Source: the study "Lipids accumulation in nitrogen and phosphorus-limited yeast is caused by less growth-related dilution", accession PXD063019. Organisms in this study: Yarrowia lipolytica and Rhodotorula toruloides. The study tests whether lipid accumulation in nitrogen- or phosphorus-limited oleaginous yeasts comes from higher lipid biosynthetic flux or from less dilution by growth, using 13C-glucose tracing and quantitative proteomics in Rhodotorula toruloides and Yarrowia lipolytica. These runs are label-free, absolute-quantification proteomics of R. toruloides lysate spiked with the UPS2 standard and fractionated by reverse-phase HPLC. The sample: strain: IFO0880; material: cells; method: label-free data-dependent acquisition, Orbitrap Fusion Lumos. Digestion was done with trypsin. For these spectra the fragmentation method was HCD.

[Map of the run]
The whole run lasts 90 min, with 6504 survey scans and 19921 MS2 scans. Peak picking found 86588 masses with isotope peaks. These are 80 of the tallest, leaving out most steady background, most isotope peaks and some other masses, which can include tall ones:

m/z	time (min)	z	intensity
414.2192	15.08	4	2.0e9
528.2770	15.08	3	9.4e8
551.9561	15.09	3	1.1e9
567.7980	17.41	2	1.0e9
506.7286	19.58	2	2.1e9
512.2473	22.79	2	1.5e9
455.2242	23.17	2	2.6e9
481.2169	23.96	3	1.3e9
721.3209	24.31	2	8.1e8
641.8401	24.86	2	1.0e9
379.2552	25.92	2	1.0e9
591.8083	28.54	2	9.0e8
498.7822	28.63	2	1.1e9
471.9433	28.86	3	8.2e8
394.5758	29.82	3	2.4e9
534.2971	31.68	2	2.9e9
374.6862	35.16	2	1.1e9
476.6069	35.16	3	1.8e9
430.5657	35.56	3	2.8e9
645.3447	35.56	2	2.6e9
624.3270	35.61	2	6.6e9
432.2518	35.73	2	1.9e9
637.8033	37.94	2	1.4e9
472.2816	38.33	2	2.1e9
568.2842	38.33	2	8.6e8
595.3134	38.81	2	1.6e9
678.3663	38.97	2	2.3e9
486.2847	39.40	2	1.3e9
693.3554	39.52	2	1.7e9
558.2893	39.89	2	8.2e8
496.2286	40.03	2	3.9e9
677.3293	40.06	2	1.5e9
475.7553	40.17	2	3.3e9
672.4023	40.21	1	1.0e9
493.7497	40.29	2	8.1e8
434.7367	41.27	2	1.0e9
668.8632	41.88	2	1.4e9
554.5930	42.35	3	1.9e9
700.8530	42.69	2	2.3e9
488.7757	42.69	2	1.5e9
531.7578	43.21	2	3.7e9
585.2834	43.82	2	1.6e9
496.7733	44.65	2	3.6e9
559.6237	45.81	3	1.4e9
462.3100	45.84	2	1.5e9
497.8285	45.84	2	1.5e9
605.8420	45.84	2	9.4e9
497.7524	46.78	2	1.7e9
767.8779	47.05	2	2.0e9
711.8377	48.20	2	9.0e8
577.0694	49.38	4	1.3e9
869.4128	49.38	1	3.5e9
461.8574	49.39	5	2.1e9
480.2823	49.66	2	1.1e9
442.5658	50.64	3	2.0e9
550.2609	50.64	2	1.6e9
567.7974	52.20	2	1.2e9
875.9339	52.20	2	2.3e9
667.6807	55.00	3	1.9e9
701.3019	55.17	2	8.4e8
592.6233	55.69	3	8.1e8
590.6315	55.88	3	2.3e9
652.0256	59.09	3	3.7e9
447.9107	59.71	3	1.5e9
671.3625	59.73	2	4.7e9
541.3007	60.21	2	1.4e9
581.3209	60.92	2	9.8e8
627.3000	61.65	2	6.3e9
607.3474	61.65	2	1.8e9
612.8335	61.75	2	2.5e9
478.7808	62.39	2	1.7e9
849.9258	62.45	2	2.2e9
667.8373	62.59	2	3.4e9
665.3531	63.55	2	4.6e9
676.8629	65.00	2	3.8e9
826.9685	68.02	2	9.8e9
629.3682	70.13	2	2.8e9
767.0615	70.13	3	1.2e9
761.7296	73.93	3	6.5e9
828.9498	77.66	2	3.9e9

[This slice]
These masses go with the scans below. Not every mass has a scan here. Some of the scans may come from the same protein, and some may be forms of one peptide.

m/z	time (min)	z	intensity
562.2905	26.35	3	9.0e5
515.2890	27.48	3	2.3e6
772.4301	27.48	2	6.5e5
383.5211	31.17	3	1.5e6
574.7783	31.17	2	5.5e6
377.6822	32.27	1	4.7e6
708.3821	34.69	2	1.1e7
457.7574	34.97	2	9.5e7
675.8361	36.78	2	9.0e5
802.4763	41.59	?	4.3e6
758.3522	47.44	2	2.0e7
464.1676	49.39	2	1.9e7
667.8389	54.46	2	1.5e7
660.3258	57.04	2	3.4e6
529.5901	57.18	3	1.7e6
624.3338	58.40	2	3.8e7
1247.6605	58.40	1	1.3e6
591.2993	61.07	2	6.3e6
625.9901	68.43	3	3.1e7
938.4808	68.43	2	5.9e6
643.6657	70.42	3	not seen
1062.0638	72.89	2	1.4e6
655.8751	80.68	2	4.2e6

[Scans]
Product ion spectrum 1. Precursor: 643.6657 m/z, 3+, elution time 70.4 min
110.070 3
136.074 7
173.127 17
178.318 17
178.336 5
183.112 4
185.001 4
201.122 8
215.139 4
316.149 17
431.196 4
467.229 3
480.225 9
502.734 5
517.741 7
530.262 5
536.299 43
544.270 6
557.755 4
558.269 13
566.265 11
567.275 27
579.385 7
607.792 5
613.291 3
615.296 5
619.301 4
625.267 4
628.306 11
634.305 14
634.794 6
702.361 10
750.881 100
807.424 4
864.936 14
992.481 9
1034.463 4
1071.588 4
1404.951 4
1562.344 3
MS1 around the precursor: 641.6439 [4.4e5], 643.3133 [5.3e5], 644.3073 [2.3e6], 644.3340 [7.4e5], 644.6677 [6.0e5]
Best match: SLDIPPFSHAYTSPLQR
Estimated confidence: high
Peak annotations:
110.070 3 immonium H
136.074 7 immonium Y
173.127 17 a2
178.318 17 ?
178.336 5 ?
183.112 4 b2-H2O
185.001 4 ?
201.122 8 b2
215.139 4 ?
316.149 17 b3
431.196 4 ?
467.229 3 ?
480.225 9 ?
502.734 5 ?
517.741 7 ?
530.262 5 ?
536.299 43 ?
544.270 6 ?
557.755 4 ?
558.269 13 ?
566.265 11 ?
567.275 27 ?
579.385 7 ?
607.792 5 ?
613.291 3 ?
615.296 5 ?
619.301 4 ?
625.267 4 ?
628.306 11 ?
634.305 14 ?
634.794 6 ?
702.361 10 y12 2+
750.881 100 y13 2+
807.424 4 y14 2+
864.936 14 y15 2+
992.481 9 ?
1034.463 4 ?
1071.588 4 ?
1404.951 4 ?
1562.344 3 ?

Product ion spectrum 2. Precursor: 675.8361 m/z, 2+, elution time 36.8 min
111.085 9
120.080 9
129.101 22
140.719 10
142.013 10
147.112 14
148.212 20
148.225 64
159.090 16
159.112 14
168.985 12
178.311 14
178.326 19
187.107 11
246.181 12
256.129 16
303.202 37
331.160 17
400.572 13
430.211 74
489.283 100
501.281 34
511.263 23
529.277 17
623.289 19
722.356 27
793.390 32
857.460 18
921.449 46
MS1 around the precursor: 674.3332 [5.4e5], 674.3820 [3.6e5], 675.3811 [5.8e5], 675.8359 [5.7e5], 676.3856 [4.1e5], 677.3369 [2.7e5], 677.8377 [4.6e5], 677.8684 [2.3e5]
Best match: SSVGVQAVEAM[+15.9949]TR
Estimated confidence: high
Peak annotations:
111.085 9 ?
120.080 9 ?
129.101 22 ?
140.719 10 ?
142.013 10 ?
147.112 14 ?
148.212 20 ?
148.225 64 ?
159.090 16 ?
159.112 14 ?
168.985 12 ?
178.311 14 ?
178.326 19 ?
187.107 11 ?
246.181 12 ?
256.129 16 b3-H2O
303.202 37 ?
331.160 17 b4
400.572 13 ?
430.211 74 ?
489.283 100 ?
501.281 34 ?
511.263 23 ?
529.277 17 ?
623.289 19 y5
722.356 27 y6
793.390 32 y7
857.460 18 ?
921.449 46 y8

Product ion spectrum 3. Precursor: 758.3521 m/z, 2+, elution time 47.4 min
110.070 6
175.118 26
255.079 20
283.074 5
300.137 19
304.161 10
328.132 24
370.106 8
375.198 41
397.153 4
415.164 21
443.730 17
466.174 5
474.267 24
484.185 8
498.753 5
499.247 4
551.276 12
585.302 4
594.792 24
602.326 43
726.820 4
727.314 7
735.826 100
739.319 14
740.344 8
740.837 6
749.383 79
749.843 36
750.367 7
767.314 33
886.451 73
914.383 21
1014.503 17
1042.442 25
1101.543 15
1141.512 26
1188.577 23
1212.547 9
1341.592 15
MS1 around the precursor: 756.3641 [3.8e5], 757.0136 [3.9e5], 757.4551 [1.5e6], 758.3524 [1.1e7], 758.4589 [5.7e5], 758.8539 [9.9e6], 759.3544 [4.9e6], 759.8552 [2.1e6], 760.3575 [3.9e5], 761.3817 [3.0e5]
Best match: C[+125.0477]VSSQHFQVAER
Estimated confidence: very high
Peak annotations:
110.070 6 immonium H
175.118 26 y1
255.079 20 ?
283.074 5 ?
300.137 19 a2
304.161 10 y2
328.132 24 b2
370.106 8 ?
375.198 41 y3
397.153 4 b3-H2O
415.164 21 b3
443.730 17 y7 2+
466.174 5 ?
474.267 24 y4
484.185 8 b4-H2O
498.753 5 y8-H2O 2+
499.247 4 y8-NH3 2+
551.276 12 y9 2+
585.302 4 y5-NH3
594.792 24 y10 2+
602.326 43 y5
726.820 4 ?
727.314 7 ?
735.826 100 ?
739.319 14 a6
740.344 8 ?
740.837 6 ?
749.383 79 ?
749.843 36 precursor-NH3 2+
750.367 7 ?
767.314 33 b6
886.451 73 y7
914.383 21 b7
1014.503 17 y8
1042.442 25 b8
1101.543 15 y9
1141.512 26 b9
1188.577 23 y10
1212.547 9 b10
1341.592 15 b11

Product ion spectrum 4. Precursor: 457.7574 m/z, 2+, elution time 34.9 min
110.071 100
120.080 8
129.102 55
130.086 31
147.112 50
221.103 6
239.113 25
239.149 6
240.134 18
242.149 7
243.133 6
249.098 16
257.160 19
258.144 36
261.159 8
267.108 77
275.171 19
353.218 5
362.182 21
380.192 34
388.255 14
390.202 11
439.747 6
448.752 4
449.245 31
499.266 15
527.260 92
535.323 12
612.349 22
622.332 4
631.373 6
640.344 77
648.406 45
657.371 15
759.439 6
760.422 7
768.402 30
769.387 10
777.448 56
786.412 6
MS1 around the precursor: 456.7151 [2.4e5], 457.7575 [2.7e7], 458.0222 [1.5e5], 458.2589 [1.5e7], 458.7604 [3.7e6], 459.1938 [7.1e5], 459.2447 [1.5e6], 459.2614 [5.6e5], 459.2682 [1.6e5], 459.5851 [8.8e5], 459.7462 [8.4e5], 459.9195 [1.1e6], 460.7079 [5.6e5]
Best match: HELFLQK
Estimated confidence: very high
Peak annotations:
110.071 100 immonium H
120.080 8 immonium F
129.102 55 y1-H2O
130.086 31 y1-NH3
147.112 50 y1
221.103 6 ?
239.113 25 a2
239.149 6 ?
240.134 18 ?
242.149 7 internal LQ
243.133 6 internal EL
249.098 16 b2-H2O
257.160 19 y2-H2O
258.144 36 y2-NH3
261.159 8 internal LF
267.108 77 b2
275.171 19 y2
353.218 5 ?
362.182 21 b3-H2O
380.192 34 b3
388.255 14 y3
390.202 11 internal ELF
439.747 6 ?
448.752 4 precursor-H2O 2+
449.245 31 precursor-NH3 2+
499.266 15 a4
527.260 92 b4
535.323 12 y4
612.349 22 a5
622.332 4 b5-H2O
631.373 6 ?
640.344 77 b5
648.406 45 y5
657.371 15 ?
759.439 6 y6-H2O
760.422 7 y6-NH3
768.402 30 b6
769.387 10 ?
777.448 56 y6
786.412 6 ?

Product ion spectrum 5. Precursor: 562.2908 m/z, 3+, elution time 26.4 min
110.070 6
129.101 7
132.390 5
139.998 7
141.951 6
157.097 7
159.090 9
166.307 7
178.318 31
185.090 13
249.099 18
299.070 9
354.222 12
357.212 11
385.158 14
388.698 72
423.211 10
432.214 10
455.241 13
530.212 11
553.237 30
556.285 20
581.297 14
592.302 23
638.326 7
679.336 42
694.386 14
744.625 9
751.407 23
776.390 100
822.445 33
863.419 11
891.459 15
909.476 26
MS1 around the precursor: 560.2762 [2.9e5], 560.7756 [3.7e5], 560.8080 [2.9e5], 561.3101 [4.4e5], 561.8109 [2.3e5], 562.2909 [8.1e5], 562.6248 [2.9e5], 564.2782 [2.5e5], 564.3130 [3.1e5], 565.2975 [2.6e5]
Best match: LAHSATLGASPSSTTAGR
Estimated confidence: high
Peak annotations:
110.070 6 immonium H
129.101 7 ?
132.390 5 ?
139.998 7 ?
141.951 6 ?
157.097 7 internal SP-CO
159.090 9 ?
166.307 7 ?
178.318 31 ?
185.090 13 internal SP
249.099 18 ?
299.070 9 ?
354.222 12 ?
357.212 11 ?
385.158 14 ?
388.698 72 y8 2+
423.211 10 y9-H2O 2+
432.214 10 y9 2+
455.241 13 b10 2+
530.212 11 ?
553.237 30 ?
556.285 20 precursor-H2O 3+
581.297 14 b6
592.302 23 y6
638.326 7 ?
679.336 42 y7
694.386 14 b7
744.625 9 ?
751.407 23 b8
776.390 100 y8
822.445 33 b9
863.419 11 y9
891.459 15 b10-H2O
909.476 26 b10

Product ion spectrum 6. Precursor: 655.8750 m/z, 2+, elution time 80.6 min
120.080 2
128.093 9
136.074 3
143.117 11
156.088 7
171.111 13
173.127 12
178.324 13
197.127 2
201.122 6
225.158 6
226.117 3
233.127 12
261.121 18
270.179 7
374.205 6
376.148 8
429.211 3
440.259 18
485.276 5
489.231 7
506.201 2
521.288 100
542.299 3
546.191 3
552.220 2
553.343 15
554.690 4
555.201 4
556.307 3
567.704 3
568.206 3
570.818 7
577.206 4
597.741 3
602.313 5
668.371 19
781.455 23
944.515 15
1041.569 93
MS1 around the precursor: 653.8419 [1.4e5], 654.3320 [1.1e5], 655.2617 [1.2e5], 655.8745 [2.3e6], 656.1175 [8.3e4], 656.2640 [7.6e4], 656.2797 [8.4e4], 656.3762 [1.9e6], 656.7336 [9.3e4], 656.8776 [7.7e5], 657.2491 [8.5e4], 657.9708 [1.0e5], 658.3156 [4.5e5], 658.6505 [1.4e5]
Best match: GLVPYIDLPAPR
Estimated confidence: very high
Peak annotations:
120.080 2 ?
128.093 9 ?
136.074 3 immonium Y
143.117 11 a2
156.088 7 ?
171.111 13 b2
173.127 12 ?
178.324 13 ?
197.127 2 internal VP
201.122 6 ?
225.158 6 ?
226.117 3 ?
233.127 12 internal PY-CO
261.121 18 internal PY
270.179 7 b3
374.205 6 internal PYI
376.148 8 ?
429.211 3 ?
440.259 18 y4
485.276 5 ?
489.231 7 internal PYID
506.201 2 ?
521.288 100 y9 2+
542.299 3 ?
546.191 3 ?
552.220 2 ?
553.343 15 y5
554.690 4 ?
555.201 4 ?
556.307 3 ?
567.704 3 ?
568.206 3 ?
570.818 7 y10 2+
577.206 4 ?
597.741 3 ?
602.313 5 internal PYIDL
668.371 19 y6
781.455 23 y7
944.515 15 y8
1041.569 93 y9

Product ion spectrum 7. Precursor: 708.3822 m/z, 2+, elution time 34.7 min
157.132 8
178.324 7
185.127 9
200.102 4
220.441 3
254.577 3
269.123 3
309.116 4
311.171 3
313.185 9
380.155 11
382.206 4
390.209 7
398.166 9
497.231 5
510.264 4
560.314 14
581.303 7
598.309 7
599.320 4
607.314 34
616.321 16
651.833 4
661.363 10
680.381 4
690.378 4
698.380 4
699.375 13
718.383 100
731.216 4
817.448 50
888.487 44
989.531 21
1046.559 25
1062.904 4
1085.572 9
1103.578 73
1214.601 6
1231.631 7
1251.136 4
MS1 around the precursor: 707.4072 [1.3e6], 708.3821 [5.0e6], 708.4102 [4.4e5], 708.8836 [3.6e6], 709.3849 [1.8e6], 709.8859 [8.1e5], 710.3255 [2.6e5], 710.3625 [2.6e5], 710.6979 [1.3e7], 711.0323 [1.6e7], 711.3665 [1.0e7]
Best match: LAQGGTAVGTGLNTR
Estimated confidence: very high
Peak annotations:
157.132 8 a2
178.324 7 ?
185.127 9 b2
200.102 4 internal AQ
220.441 3 ?
254.577 3 ?
269.123 3 ?
309.116 4 ?
311.171 3 ?
313.185 9 b3
380.155 11 ?
382.206 4 ?
390.209 7 y3
398.166 9 ?
497.231 5 ?
510.264 4 b6-H2O
560.314 14 y5
581.303 7 b7-H2O
598.309 7 ?
599.320 4 b7
607.314 34 y13-H2O 2+
616.321 16 y13 2+
651.833 4 y14 2+
661.363 10 y6
680.381 4 b8-H2O
690.378 4 ?
698.380 4 b8
699.375 13 precursor-H2O 2+
718.383 100 y7
731.216 4 ?
817.448 50 y8
888.487 44 y9
989.531 21 y10
1046.559 25 y11
1062.904 4 ?
1085.572 9 y12-H2O
1103.578 73 y12
1214.601 6 y13-NH3
1231.631 7 y13
1251.136 4 ?

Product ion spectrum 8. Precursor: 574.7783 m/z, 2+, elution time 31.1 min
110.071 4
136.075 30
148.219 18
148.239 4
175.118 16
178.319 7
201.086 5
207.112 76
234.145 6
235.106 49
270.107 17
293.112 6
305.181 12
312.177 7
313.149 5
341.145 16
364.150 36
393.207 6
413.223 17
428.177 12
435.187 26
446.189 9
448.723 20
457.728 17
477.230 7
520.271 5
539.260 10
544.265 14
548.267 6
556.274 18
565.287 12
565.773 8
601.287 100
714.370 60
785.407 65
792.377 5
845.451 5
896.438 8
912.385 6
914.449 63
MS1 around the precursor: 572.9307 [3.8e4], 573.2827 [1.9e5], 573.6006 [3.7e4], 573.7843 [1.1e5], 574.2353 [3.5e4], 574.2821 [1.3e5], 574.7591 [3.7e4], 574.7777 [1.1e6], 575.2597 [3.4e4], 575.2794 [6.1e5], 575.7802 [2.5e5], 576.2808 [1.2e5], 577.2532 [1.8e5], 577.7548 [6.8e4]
Best match: AYEALGMTHR
Estimated confidence: very high
Peak annotations:
110.071 4 immonium H
136.075 30 immonium Y
148.219 18 ?
148.239 4 ?
175.118 16 y1
178.319 7 ?
201.086 5 internal EA
207.112 76 a2
234.145 6 ?
235.106 49 b2
270.107 17 ?
293.112 6 internal YE
305.181 12 ?
312.177 7 y2
313.149 5 ?
341.145 16 ?
364.150 36 b3
393.207 6 y7 2+
413.223 17 y3
428.177 12 ?
435.187 26 b4
446.189 9 ?
448.723 20 y8-H2O 2+
457.728 17 y8 2+
477.230 7 internal YEAL
520.271 5 ?
539.260 10 y9 2+
544.265 14 y4
548.267 6 b5
556.274 18 ?
565.287 12 ?
565.773 8 precursor-H2O 2+
601.287 100 y5
714.370 60 y6
785.407 65 y7
792.377 5 ?
845.451 5 ?
896.438 8 y8-H2O
912.385 6 ?
914.449 63 y8

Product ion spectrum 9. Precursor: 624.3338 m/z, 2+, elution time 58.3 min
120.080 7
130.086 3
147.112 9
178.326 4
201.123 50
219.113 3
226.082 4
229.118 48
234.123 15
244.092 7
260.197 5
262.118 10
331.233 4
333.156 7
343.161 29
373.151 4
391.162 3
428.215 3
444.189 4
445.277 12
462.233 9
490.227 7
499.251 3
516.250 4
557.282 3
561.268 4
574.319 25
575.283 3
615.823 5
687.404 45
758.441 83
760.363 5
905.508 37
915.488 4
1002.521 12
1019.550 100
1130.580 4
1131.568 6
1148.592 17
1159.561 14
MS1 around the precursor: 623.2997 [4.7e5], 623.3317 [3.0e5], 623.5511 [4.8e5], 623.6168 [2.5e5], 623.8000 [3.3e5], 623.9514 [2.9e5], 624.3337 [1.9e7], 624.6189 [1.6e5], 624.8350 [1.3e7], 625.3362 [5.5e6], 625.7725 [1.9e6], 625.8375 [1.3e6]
Best match: VENFALENAIK
Estimated confidence: very high
Peak annotations:
120.080 7 immonium F
130.086 3 y1-NH3
147.112 9 y1
178.326 4 ?
201.123 50 a2
219.113 3 internal FA
226.082 4 internal EN-H2O
229.118 48 b2
234.123 15 internal NF-CO
244.092 7 internal EN
260.197 5 y2
262.118 10 internal NF
331.233 4 y3
333.156 7 internal NFA
343.161 29 b3
373.151 4 internal ENF-H2O
391.162 3 internal ENF
428.215 3 internal ALEN
444.189 4 ?
445.277 12 y4
462.233 9 a4
490.227 7 b4
499.251 3 ?
516.250 4 ?
557.282 3 ?
561.268 4 b5
574.319 25 y5
575.283 3 ?
615.823 5 precursor-NH3 2+
687.404 45 y6
758.441 83 y7
760.363 5 ?
905.508 37 y8
915.488 4 ?
1002.521 12 y9-NH3
1019.550 100 y9
1130.580 4 y10-H2O
1131.568 6 y10-NH3
1148.592 17 y10
1159.561 14 ?

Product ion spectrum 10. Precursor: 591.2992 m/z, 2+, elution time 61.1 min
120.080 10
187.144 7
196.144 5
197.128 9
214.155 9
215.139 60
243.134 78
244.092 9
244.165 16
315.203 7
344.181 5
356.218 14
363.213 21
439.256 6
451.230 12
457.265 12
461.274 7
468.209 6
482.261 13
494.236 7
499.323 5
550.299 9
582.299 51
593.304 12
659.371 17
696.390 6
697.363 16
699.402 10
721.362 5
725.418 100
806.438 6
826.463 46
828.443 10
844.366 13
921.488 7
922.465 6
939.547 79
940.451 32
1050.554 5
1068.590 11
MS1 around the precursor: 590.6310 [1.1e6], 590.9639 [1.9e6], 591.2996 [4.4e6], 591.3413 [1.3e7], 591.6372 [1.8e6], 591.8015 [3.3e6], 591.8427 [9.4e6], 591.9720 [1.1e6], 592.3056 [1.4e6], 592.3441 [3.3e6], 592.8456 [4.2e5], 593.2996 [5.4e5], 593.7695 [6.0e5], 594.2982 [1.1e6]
Best match: QLGGEFVFER
Estimated confidence: high
Peak annotations:
120.080 10 immonium F
187.144 7 ?
196.144 5 ?
197.128 9 ?
214.155 9 a2
215.139 60 ?
243.134 78 ?
244.092 9 ?
244.165 16 ?
315.203 7 ?
344.181 5 ?
356.218 14 ?
363.213 21 ?
439.256 6 ?
451.230 12 y3
457.265 12 ?
461.274 7 ?
468.209 6 b5-NH3
482.261 13 ?
494.236 7 ?
499.323 5 ?
550.299 9 y4
582.299 51 precursor-H2O 2+
593.304 12 ?
659.371 17 ?
696.390 6 ?
697.363 16 y5
699.402 10 ?
721.362 5 ?
725.418 100 ?
806.438 6 ?
826.463 46 ?
828.443 10 ?
844.366 13 ?
921.488 7 ?
922.465 6 ?
939.547 79 ?
940.451 32 y8
1050.554 5 ?
1068.590 11 ?
Likely also present: LELTPELAAPK [z=2] - b2 243.134, y2 244.165, y3 315.203, b3 356.218, b4 457.265, y5 499.323, y7 725.418, y8 826.463, y9 939.547, y10 1068.590

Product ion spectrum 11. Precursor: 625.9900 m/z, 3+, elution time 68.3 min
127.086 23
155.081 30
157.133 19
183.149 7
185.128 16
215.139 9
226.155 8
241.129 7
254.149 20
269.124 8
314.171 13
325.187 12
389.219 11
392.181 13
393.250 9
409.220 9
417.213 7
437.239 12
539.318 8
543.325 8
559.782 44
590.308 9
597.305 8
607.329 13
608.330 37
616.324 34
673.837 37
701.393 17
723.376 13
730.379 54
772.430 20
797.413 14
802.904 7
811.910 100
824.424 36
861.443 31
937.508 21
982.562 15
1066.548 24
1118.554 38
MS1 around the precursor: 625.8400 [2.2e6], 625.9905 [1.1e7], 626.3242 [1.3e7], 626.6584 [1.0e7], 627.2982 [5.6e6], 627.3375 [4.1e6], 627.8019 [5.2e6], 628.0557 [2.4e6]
Best match: GPVYIDLPSHSLSTFSR
Estimated confidence: very high
Peak annotations:
127.086 23 a2
155.081 30 b2
157.133 19 ?
183.149 7 ?
185.128 16 ?
215.139 9 ?
226.155 8 a3
241.129 7 ?
254.149 20 b3
269.124 8 ?
314.171 13 ?
325.187 12 ?
389.219 11 a4
392.181 13 internal YID
393.250 9 ?
409.220 9 y3
417.213 7 b4
437.239 12 ?
539.318 8 ?
543.325 8 ?
559.782 44 y10 2+
590.308 9 ?
597.305 8 ?
607.329 13 ?
608.330 37 ?
616.324 34 y11 2+
673.837 37 y12 2+
701.393 17 ?
723.376 13 ?
730.379 54 y13 2+
772.430 20 ?
797.413 14 y7
802.904 7 y14-H2O 2+
811.910 100 y14 2+
824.424 36 ?
861.443 31 y15 2+
937.508 21 ?
982.562 15 ?
1066.548 24 ?
1118.554 38 y10

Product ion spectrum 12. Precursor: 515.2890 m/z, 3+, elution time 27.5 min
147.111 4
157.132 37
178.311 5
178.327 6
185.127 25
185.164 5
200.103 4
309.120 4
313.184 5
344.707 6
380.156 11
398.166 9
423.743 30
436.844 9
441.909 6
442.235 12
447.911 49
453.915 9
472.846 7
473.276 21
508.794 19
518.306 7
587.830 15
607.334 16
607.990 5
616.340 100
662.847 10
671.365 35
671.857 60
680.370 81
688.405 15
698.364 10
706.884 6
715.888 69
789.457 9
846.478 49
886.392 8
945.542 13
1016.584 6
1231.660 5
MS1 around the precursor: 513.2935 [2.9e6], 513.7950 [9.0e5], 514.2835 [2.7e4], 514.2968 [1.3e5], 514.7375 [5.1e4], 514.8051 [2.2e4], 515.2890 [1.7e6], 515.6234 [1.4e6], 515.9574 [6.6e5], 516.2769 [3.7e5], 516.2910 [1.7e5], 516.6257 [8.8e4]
Compared with scan 7, this peptide measures about 128.10 Da heavier. Shared peaks include scan 7's b2 and b3. Moved by the same mass: scan 7's y3 to 518.306 (y4 here), y5 to 688.405 (y6 here), y6 to 789.457 (y7 here), y7 to 846.478 (y8 here), y8 to 945.542 (y9 here).
Best match: LAQGGTAVGTGLNTRK
Estimated confidence: very high
Peak annotations:
147.111 4 y1
157.132 37 a2
178.311 5 ?
178.327 6 ?
185.127 25 b2
185.164 5 ?
200.103 4 internal AQ
309.120 4 ?
313.184 5 b3
344.707 6 y6 2+
380.156 11 ?
398.166 9 ?
423.743 30 y8 2+
436.844 9 ?
441.909 6 ?
442.235 12 ?
447.911 49 ?
453.915 9 y14 3+
472.846 7 ?
473.276 21 y9 2+
508.794 19 y10 2+
518.306 7 y4
587.830 15 y12 2+
607.334 16 y13-H2O 2+
607.990 5 ?
616.340 100 y13 2+
662.847 10 ?
671.365 35 y14-H2O 2+
671.857 60 y14-NH3 2+
680.370 81 y14 2+
688.405 15 y6
698.364 10 ?
706.884 6 y15-H2O 2+
715.888 69 y15 2+
789.457 9 y7
846.478 49 y8
886.392 8 ?
945.542 13 y9
1016.584 6 y10
1231.660 5 ?

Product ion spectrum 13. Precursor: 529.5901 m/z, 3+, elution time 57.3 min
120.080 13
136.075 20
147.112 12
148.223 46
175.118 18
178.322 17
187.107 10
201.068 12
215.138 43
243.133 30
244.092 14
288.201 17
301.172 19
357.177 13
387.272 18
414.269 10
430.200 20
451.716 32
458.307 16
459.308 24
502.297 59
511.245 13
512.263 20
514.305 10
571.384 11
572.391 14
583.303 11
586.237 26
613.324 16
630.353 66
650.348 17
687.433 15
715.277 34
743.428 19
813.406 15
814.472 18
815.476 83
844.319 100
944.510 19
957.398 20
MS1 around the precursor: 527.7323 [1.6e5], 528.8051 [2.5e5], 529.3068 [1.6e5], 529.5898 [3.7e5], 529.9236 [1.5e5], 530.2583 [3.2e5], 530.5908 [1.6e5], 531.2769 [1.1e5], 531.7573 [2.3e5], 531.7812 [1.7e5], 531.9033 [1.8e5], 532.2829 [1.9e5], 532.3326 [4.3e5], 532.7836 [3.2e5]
Best match: RSNC[+125.0477]EELQDVLR
Estimated confidence: very high
Peak annotations:
120.080 13 ?
136.075 20 ?
147.112 12 ?
148.223 46 ?
175.118 18 y1
178.322 17 ?
187.107 10 ?
201.068 12 ?
215.138 43 ?
243.133 30 ?
244.092 14 ?
288.201 17 y2
301.172 19 ?
357.177 13 internal LQD
387.272 18 y3
414.269 10 ?
430.200 20 ?
451.716 32 ?
458.307 16 ?
459.308 24 ?
502.297 59 y4
511.245 13 ?
512.263 20 ?
514.305 10 ?
571.384 11 ?
572.391 14 ?
583.303 11 ?
586.237 26 b4
613.324 16 y5-NH3
630.353 66 y5
650.348 17 ?
687.433 15 ?
715.277 34 b5
743.428 19 y6
813.406 15 ?
814.472 18 ?
815.476 83 ?
844.319 100 b6
944.510 19 ?
957.398 20 b7

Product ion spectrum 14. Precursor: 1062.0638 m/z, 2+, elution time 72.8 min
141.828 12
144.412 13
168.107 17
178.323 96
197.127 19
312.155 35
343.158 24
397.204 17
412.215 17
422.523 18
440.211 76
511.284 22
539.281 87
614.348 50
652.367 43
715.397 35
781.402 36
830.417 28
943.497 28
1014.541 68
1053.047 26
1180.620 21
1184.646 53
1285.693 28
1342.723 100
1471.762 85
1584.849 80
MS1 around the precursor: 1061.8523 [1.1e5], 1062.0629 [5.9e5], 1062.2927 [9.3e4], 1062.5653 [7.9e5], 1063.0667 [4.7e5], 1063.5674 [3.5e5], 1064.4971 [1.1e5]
Best match: PVDGAVIEGTGIALDTPEAVAK
Estimated confidence: low
Close rivals: PVDGAVIEGTGLALDTPEAVAK (low)
These differ only by I and L, which have the same mass.
Peak annotations, assuming the first:
141.828 12 ?
144.412 13 ?
168.107 17 ?
178.323 96 ?
197.127 19 b2
312.155 35 b3
343.158 24 internal VDGA
397.204 17 internal PEAV
412.215 17 a5
422.523 18 ?
440.211 76 b5
511.284 22 a6
539.281 87 b6
614.348 50 y6
652.367 43 b7
715.397 35 y7
781.402 36 b8
830.417 28 y8
943.497 28 y9
1014.541 68 y10
1053.047 26 precursor-H2O 2+
1180.620 21 b13
1184.646 53 y12
1285.693 28 y13
1342.723 100 y14
1471.762 85 y15
1584.849 80 y16

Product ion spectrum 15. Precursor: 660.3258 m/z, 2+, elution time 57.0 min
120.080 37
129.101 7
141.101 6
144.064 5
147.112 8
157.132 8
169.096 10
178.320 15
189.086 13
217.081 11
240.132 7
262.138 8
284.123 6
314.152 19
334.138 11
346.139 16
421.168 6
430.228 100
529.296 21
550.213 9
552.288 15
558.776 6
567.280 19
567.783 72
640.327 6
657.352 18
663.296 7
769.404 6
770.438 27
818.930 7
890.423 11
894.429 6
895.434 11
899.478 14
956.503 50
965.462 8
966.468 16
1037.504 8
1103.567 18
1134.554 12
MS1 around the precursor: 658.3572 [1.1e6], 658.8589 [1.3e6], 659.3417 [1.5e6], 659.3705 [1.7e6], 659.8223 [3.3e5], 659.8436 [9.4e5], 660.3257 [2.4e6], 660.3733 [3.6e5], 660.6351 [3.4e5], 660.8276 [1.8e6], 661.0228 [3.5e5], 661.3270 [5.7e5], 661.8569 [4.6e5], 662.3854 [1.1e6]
Best match: DTFGELQVPADK
Estimated confidence: very high
Peak annotations:
120.080 37 immonium F
129.101 7 y1-H2O
141.101 6 internal PA-CO
144.064 5 ?
147.112 8 y1
157.132 8 ?
169.096 10 internal PA
178.320 15 ?
189.086 13 a2
217.081 11 b2
240.132 7 ?
262.138 8 y2
284.123 6 internal PAD
314.152 19 ?
334.138 11 internal FGE
346.139 16 b3-H2O
421.168 6 b4
430.228 100 y4
529.296 21 y5
550.213 9 b5
552.288 15 y10 2+
558.776 6 ?
567.280 19 ?
567.783 72 ?
640.327 6 y6-NH3
657.352 18 y6
663.296 7 b6
769.404 6 ?
770.438 27 y7
818.930 7 ?
890.423 11 b8
894.429 6 ?
895.434 11 ?
899.478 14 y8
956.503 50 y9
965.462 8 ?
966.468 16 ?
1037.504 8 ?
1103.567 18 y10
1134.554 12 ?

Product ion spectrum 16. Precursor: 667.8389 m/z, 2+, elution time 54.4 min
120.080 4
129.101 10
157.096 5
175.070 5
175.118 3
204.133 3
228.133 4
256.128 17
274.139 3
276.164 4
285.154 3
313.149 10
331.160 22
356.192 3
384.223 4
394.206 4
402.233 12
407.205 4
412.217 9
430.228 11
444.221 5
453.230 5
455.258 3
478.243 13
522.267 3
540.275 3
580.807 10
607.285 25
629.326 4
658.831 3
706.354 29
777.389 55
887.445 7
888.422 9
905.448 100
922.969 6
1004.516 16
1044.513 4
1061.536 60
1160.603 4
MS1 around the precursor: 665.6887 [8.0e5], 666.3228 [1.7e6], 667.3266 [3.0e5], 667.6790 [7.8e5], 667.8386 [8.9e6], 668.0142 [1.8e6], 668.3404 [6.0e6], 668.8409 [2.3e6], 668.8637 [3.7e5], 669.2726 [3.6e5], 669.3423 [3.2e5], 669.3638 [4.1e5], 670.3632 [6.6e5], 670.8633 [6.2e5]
Compared with scan 2, the neutral mass is about 15.99 Da lighter. Recurring here: scan 2's b4. Moved by the same mass: that scan's y5 to 607.285, y6 to 706.354, y7 to 777.389, y8 to 905.448.
Best match: SSVGVQAVEAMTR
Estimated confidence: very high
Peak annotations:
120.080 4 ?
129.101 10 internal VG-CO
157.096 5 internal VG
175.070 5 b2
175.118 3 y1
204.133 3 ?
228.133 4 internal VQ
256.128 17 b3-H2O
274.139 3 b3
276.164 4 y2
285.154 3 internal GVQ
313.149 10 b4-H2O
331.160 22 b4
356.192 3 internal GVQA
384.223 4 internal VGVQ
394.206 4 ?
402.233 12 a5
407.205 4 y3
412.217 9 b5-H2O
430.228 11 b5
444.221 5 y8-H2O 2+
453.230 5 y8 2+
455.258 3 ?
478.243 13 y4
522.267 3 y10-H2O 2+
540.275 3 b6-H2O
580.807 10 y11 2+
607.285 25 y5
629.326 4 b7
658.831 3 precursor-H2O 2+
706.354 29 y6
777.389 55 y7
887.445 7 y8-H2O
888.422 9 y8-NH3
905.448 100 y8
922.969 6 ?
1004.516 16 y9
1044.513 4 y10-NH3
1061.536 60 y10
1160.603 4 y11

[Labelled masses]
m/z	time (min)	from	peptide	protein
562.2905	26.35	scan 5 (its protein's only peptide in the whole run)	LAHSATLGASPSSTTAGR	R3H-associated N-terminal domain-containing protein (A0A0K3CR13) (rests on one peptide)
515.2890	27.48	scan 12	LAQGGTAVGTGLNTRK	fumarate hydratase (A0A0K3CHZ0)
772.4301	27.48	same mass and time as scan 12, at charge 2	LAQGGTAVGTGLNTRK	fumarate hydratase (A0A0K3CHZ0)
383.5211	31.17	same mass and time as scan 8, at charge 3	AYEALGMTHR	Uncharacterized protein (A0A511KAC6)
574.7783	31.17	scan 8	AYEALGMTHR	Uncharacterized protein (A0A511KAC6)
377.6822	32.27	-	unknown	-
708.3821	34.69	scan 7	LAQGGTAVGTGLNTR	fumarate hydratase (A0A0K3CHZ0)
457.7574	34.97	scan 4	HELFLQK	Serine/threonine-protein phosphatase 2A 56 kDa regulatory subunit (A0A511KGI6)
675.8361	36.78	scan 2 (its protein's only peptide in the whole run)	SSVGVQAVEAM[+15.9949]TR	Mpv17 / PMP22 family-domain containing protein (A0A0K3CBW0) (rests on one peptide)
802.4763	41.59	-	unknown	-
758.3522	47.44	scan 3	C[+125.0477]VSSQHFQVAER	Serine/threonine-protein phosphatase 2A 56 kDa regulatory subunit (A0A511KGI6)
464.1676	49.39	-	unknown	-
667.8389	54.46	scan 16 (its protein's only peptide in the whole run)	SSVGVQAVEAMTR	Mpv17 / PMP22 family-domain containing protein (A0A0K3CBW0) (rests on one peptide)
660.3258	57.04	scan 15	DTFGELQVPADK	fumarate hydratase (A0A0K3CHZ0)
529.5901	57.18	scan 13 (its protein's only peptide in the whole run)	RSNC[+125.0477]EELQDVLR	BY PROTMAP: gi|472586502|gb|EMS24021.1| opioid growth factor receptor-like protein [Rhodosporidium toruloides NP11] gi|647397906|emb|CDR41317.1| RHTO0S06e00650g1_1 [Rhodosporidium toruloides] (A0A0K3C8P3) (rests on one peptide)
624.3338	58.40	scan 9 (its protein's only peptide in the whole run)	VENFALENAIK	BY PROTMAP: gi|472584307|gb|EMS21901.1| breast carcinoma amplified sequence 2 [Rhodosporidium toruloides NP11] gi|647395359|emb|CDR36700.1| RHTO0S02e05776g1_1 [Rhodosporidium toruloides] (A0A0K3CI02) (rests on one peptide)
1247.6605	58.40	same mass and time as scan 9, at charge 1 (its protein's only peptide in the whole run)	VENFALENAIK	BY PROTMAP: gi|472584307|gb|EMS21901.1| breast carcinoma amplified sequence 2 [Rhodosporidium toruloides NP11] gi|647395359|emb|CDR36700.1| RHTO0S02e05776g1_1 [Rhodosporidium toruloides] (A0A0K3CI02) (rests on one peptide)
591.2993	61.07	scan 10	QLGGEFVFER	Uncharacterized protein (A0A511KAC6)
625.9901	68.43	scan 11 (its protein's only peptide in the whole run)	GPVYIDLPSHSLSTFSR	BY PROTMAP: gi|472580907|gb|EMS18674.1| mitochondrial metallopeptidase [Rhodosporidium toruloides NP11] gi|647403447|emb|CDR49561.1| RHTO0S28e00474g1_1 [Rhodosporidium toruloides] (A0A0K3CE38) (rests on one peptide)
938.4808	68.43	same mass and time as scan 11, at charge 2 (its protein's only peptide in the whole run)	GPVYIDLPSHSLSTFSR	BY PROTMAP: gi|472580907|gb|EMS18674.1| mitochondrial metallopeptidase [Rhodosporidium toruloides NP11] gi|647403447|emb|CDR49561.1| RHTO0S28e00474g1_1 [Rhodosporidium toruloides] (A0A0K3CE38) (rests on one peptide)
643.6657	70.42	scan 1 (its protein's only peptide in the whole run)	SLDIPPFSHAYTSPLQR	Phosphoglycerate mutase (A0A2T0AG61) (rests on one peptide)
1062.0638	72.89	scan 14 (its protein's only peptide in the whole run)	PVDGAVIEGTGIALDTPEAVAK (I or L uncertain)	C3H1-type domain-containing protein (A0A0K3C6U3) (rests on one peptide)
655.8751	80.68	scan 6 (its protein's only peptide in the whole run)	GLVPYIDLPAPR	Proteophosphoglycan 5 (A0A2T0A719) (rests on one peptide)

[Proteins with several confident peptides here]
- Scans 3 and 4: 2 peptides of Serine/threonine-protein phosphatase 2A 56 kDa regulatory subunit (Rt10032_c08g3469, A0A511KGI6). These scans cover residues 287-293 and 581-592 of its 862 residues.
- Scans 7, 12 and 15: 3 peptides of fumarate hydratase (FGENESH: predicted gene_5.217, A0A0K3CHZ0). These scans cover residues 19-30 and 237-252 of its 477 residues.
- Scans 8 and 10: 2 peptides of Uncharacterized protein (Rt10032_c03g1298, A0A511KAC6). These scans cover residues 112-121 and 162-171 of its 201 residues.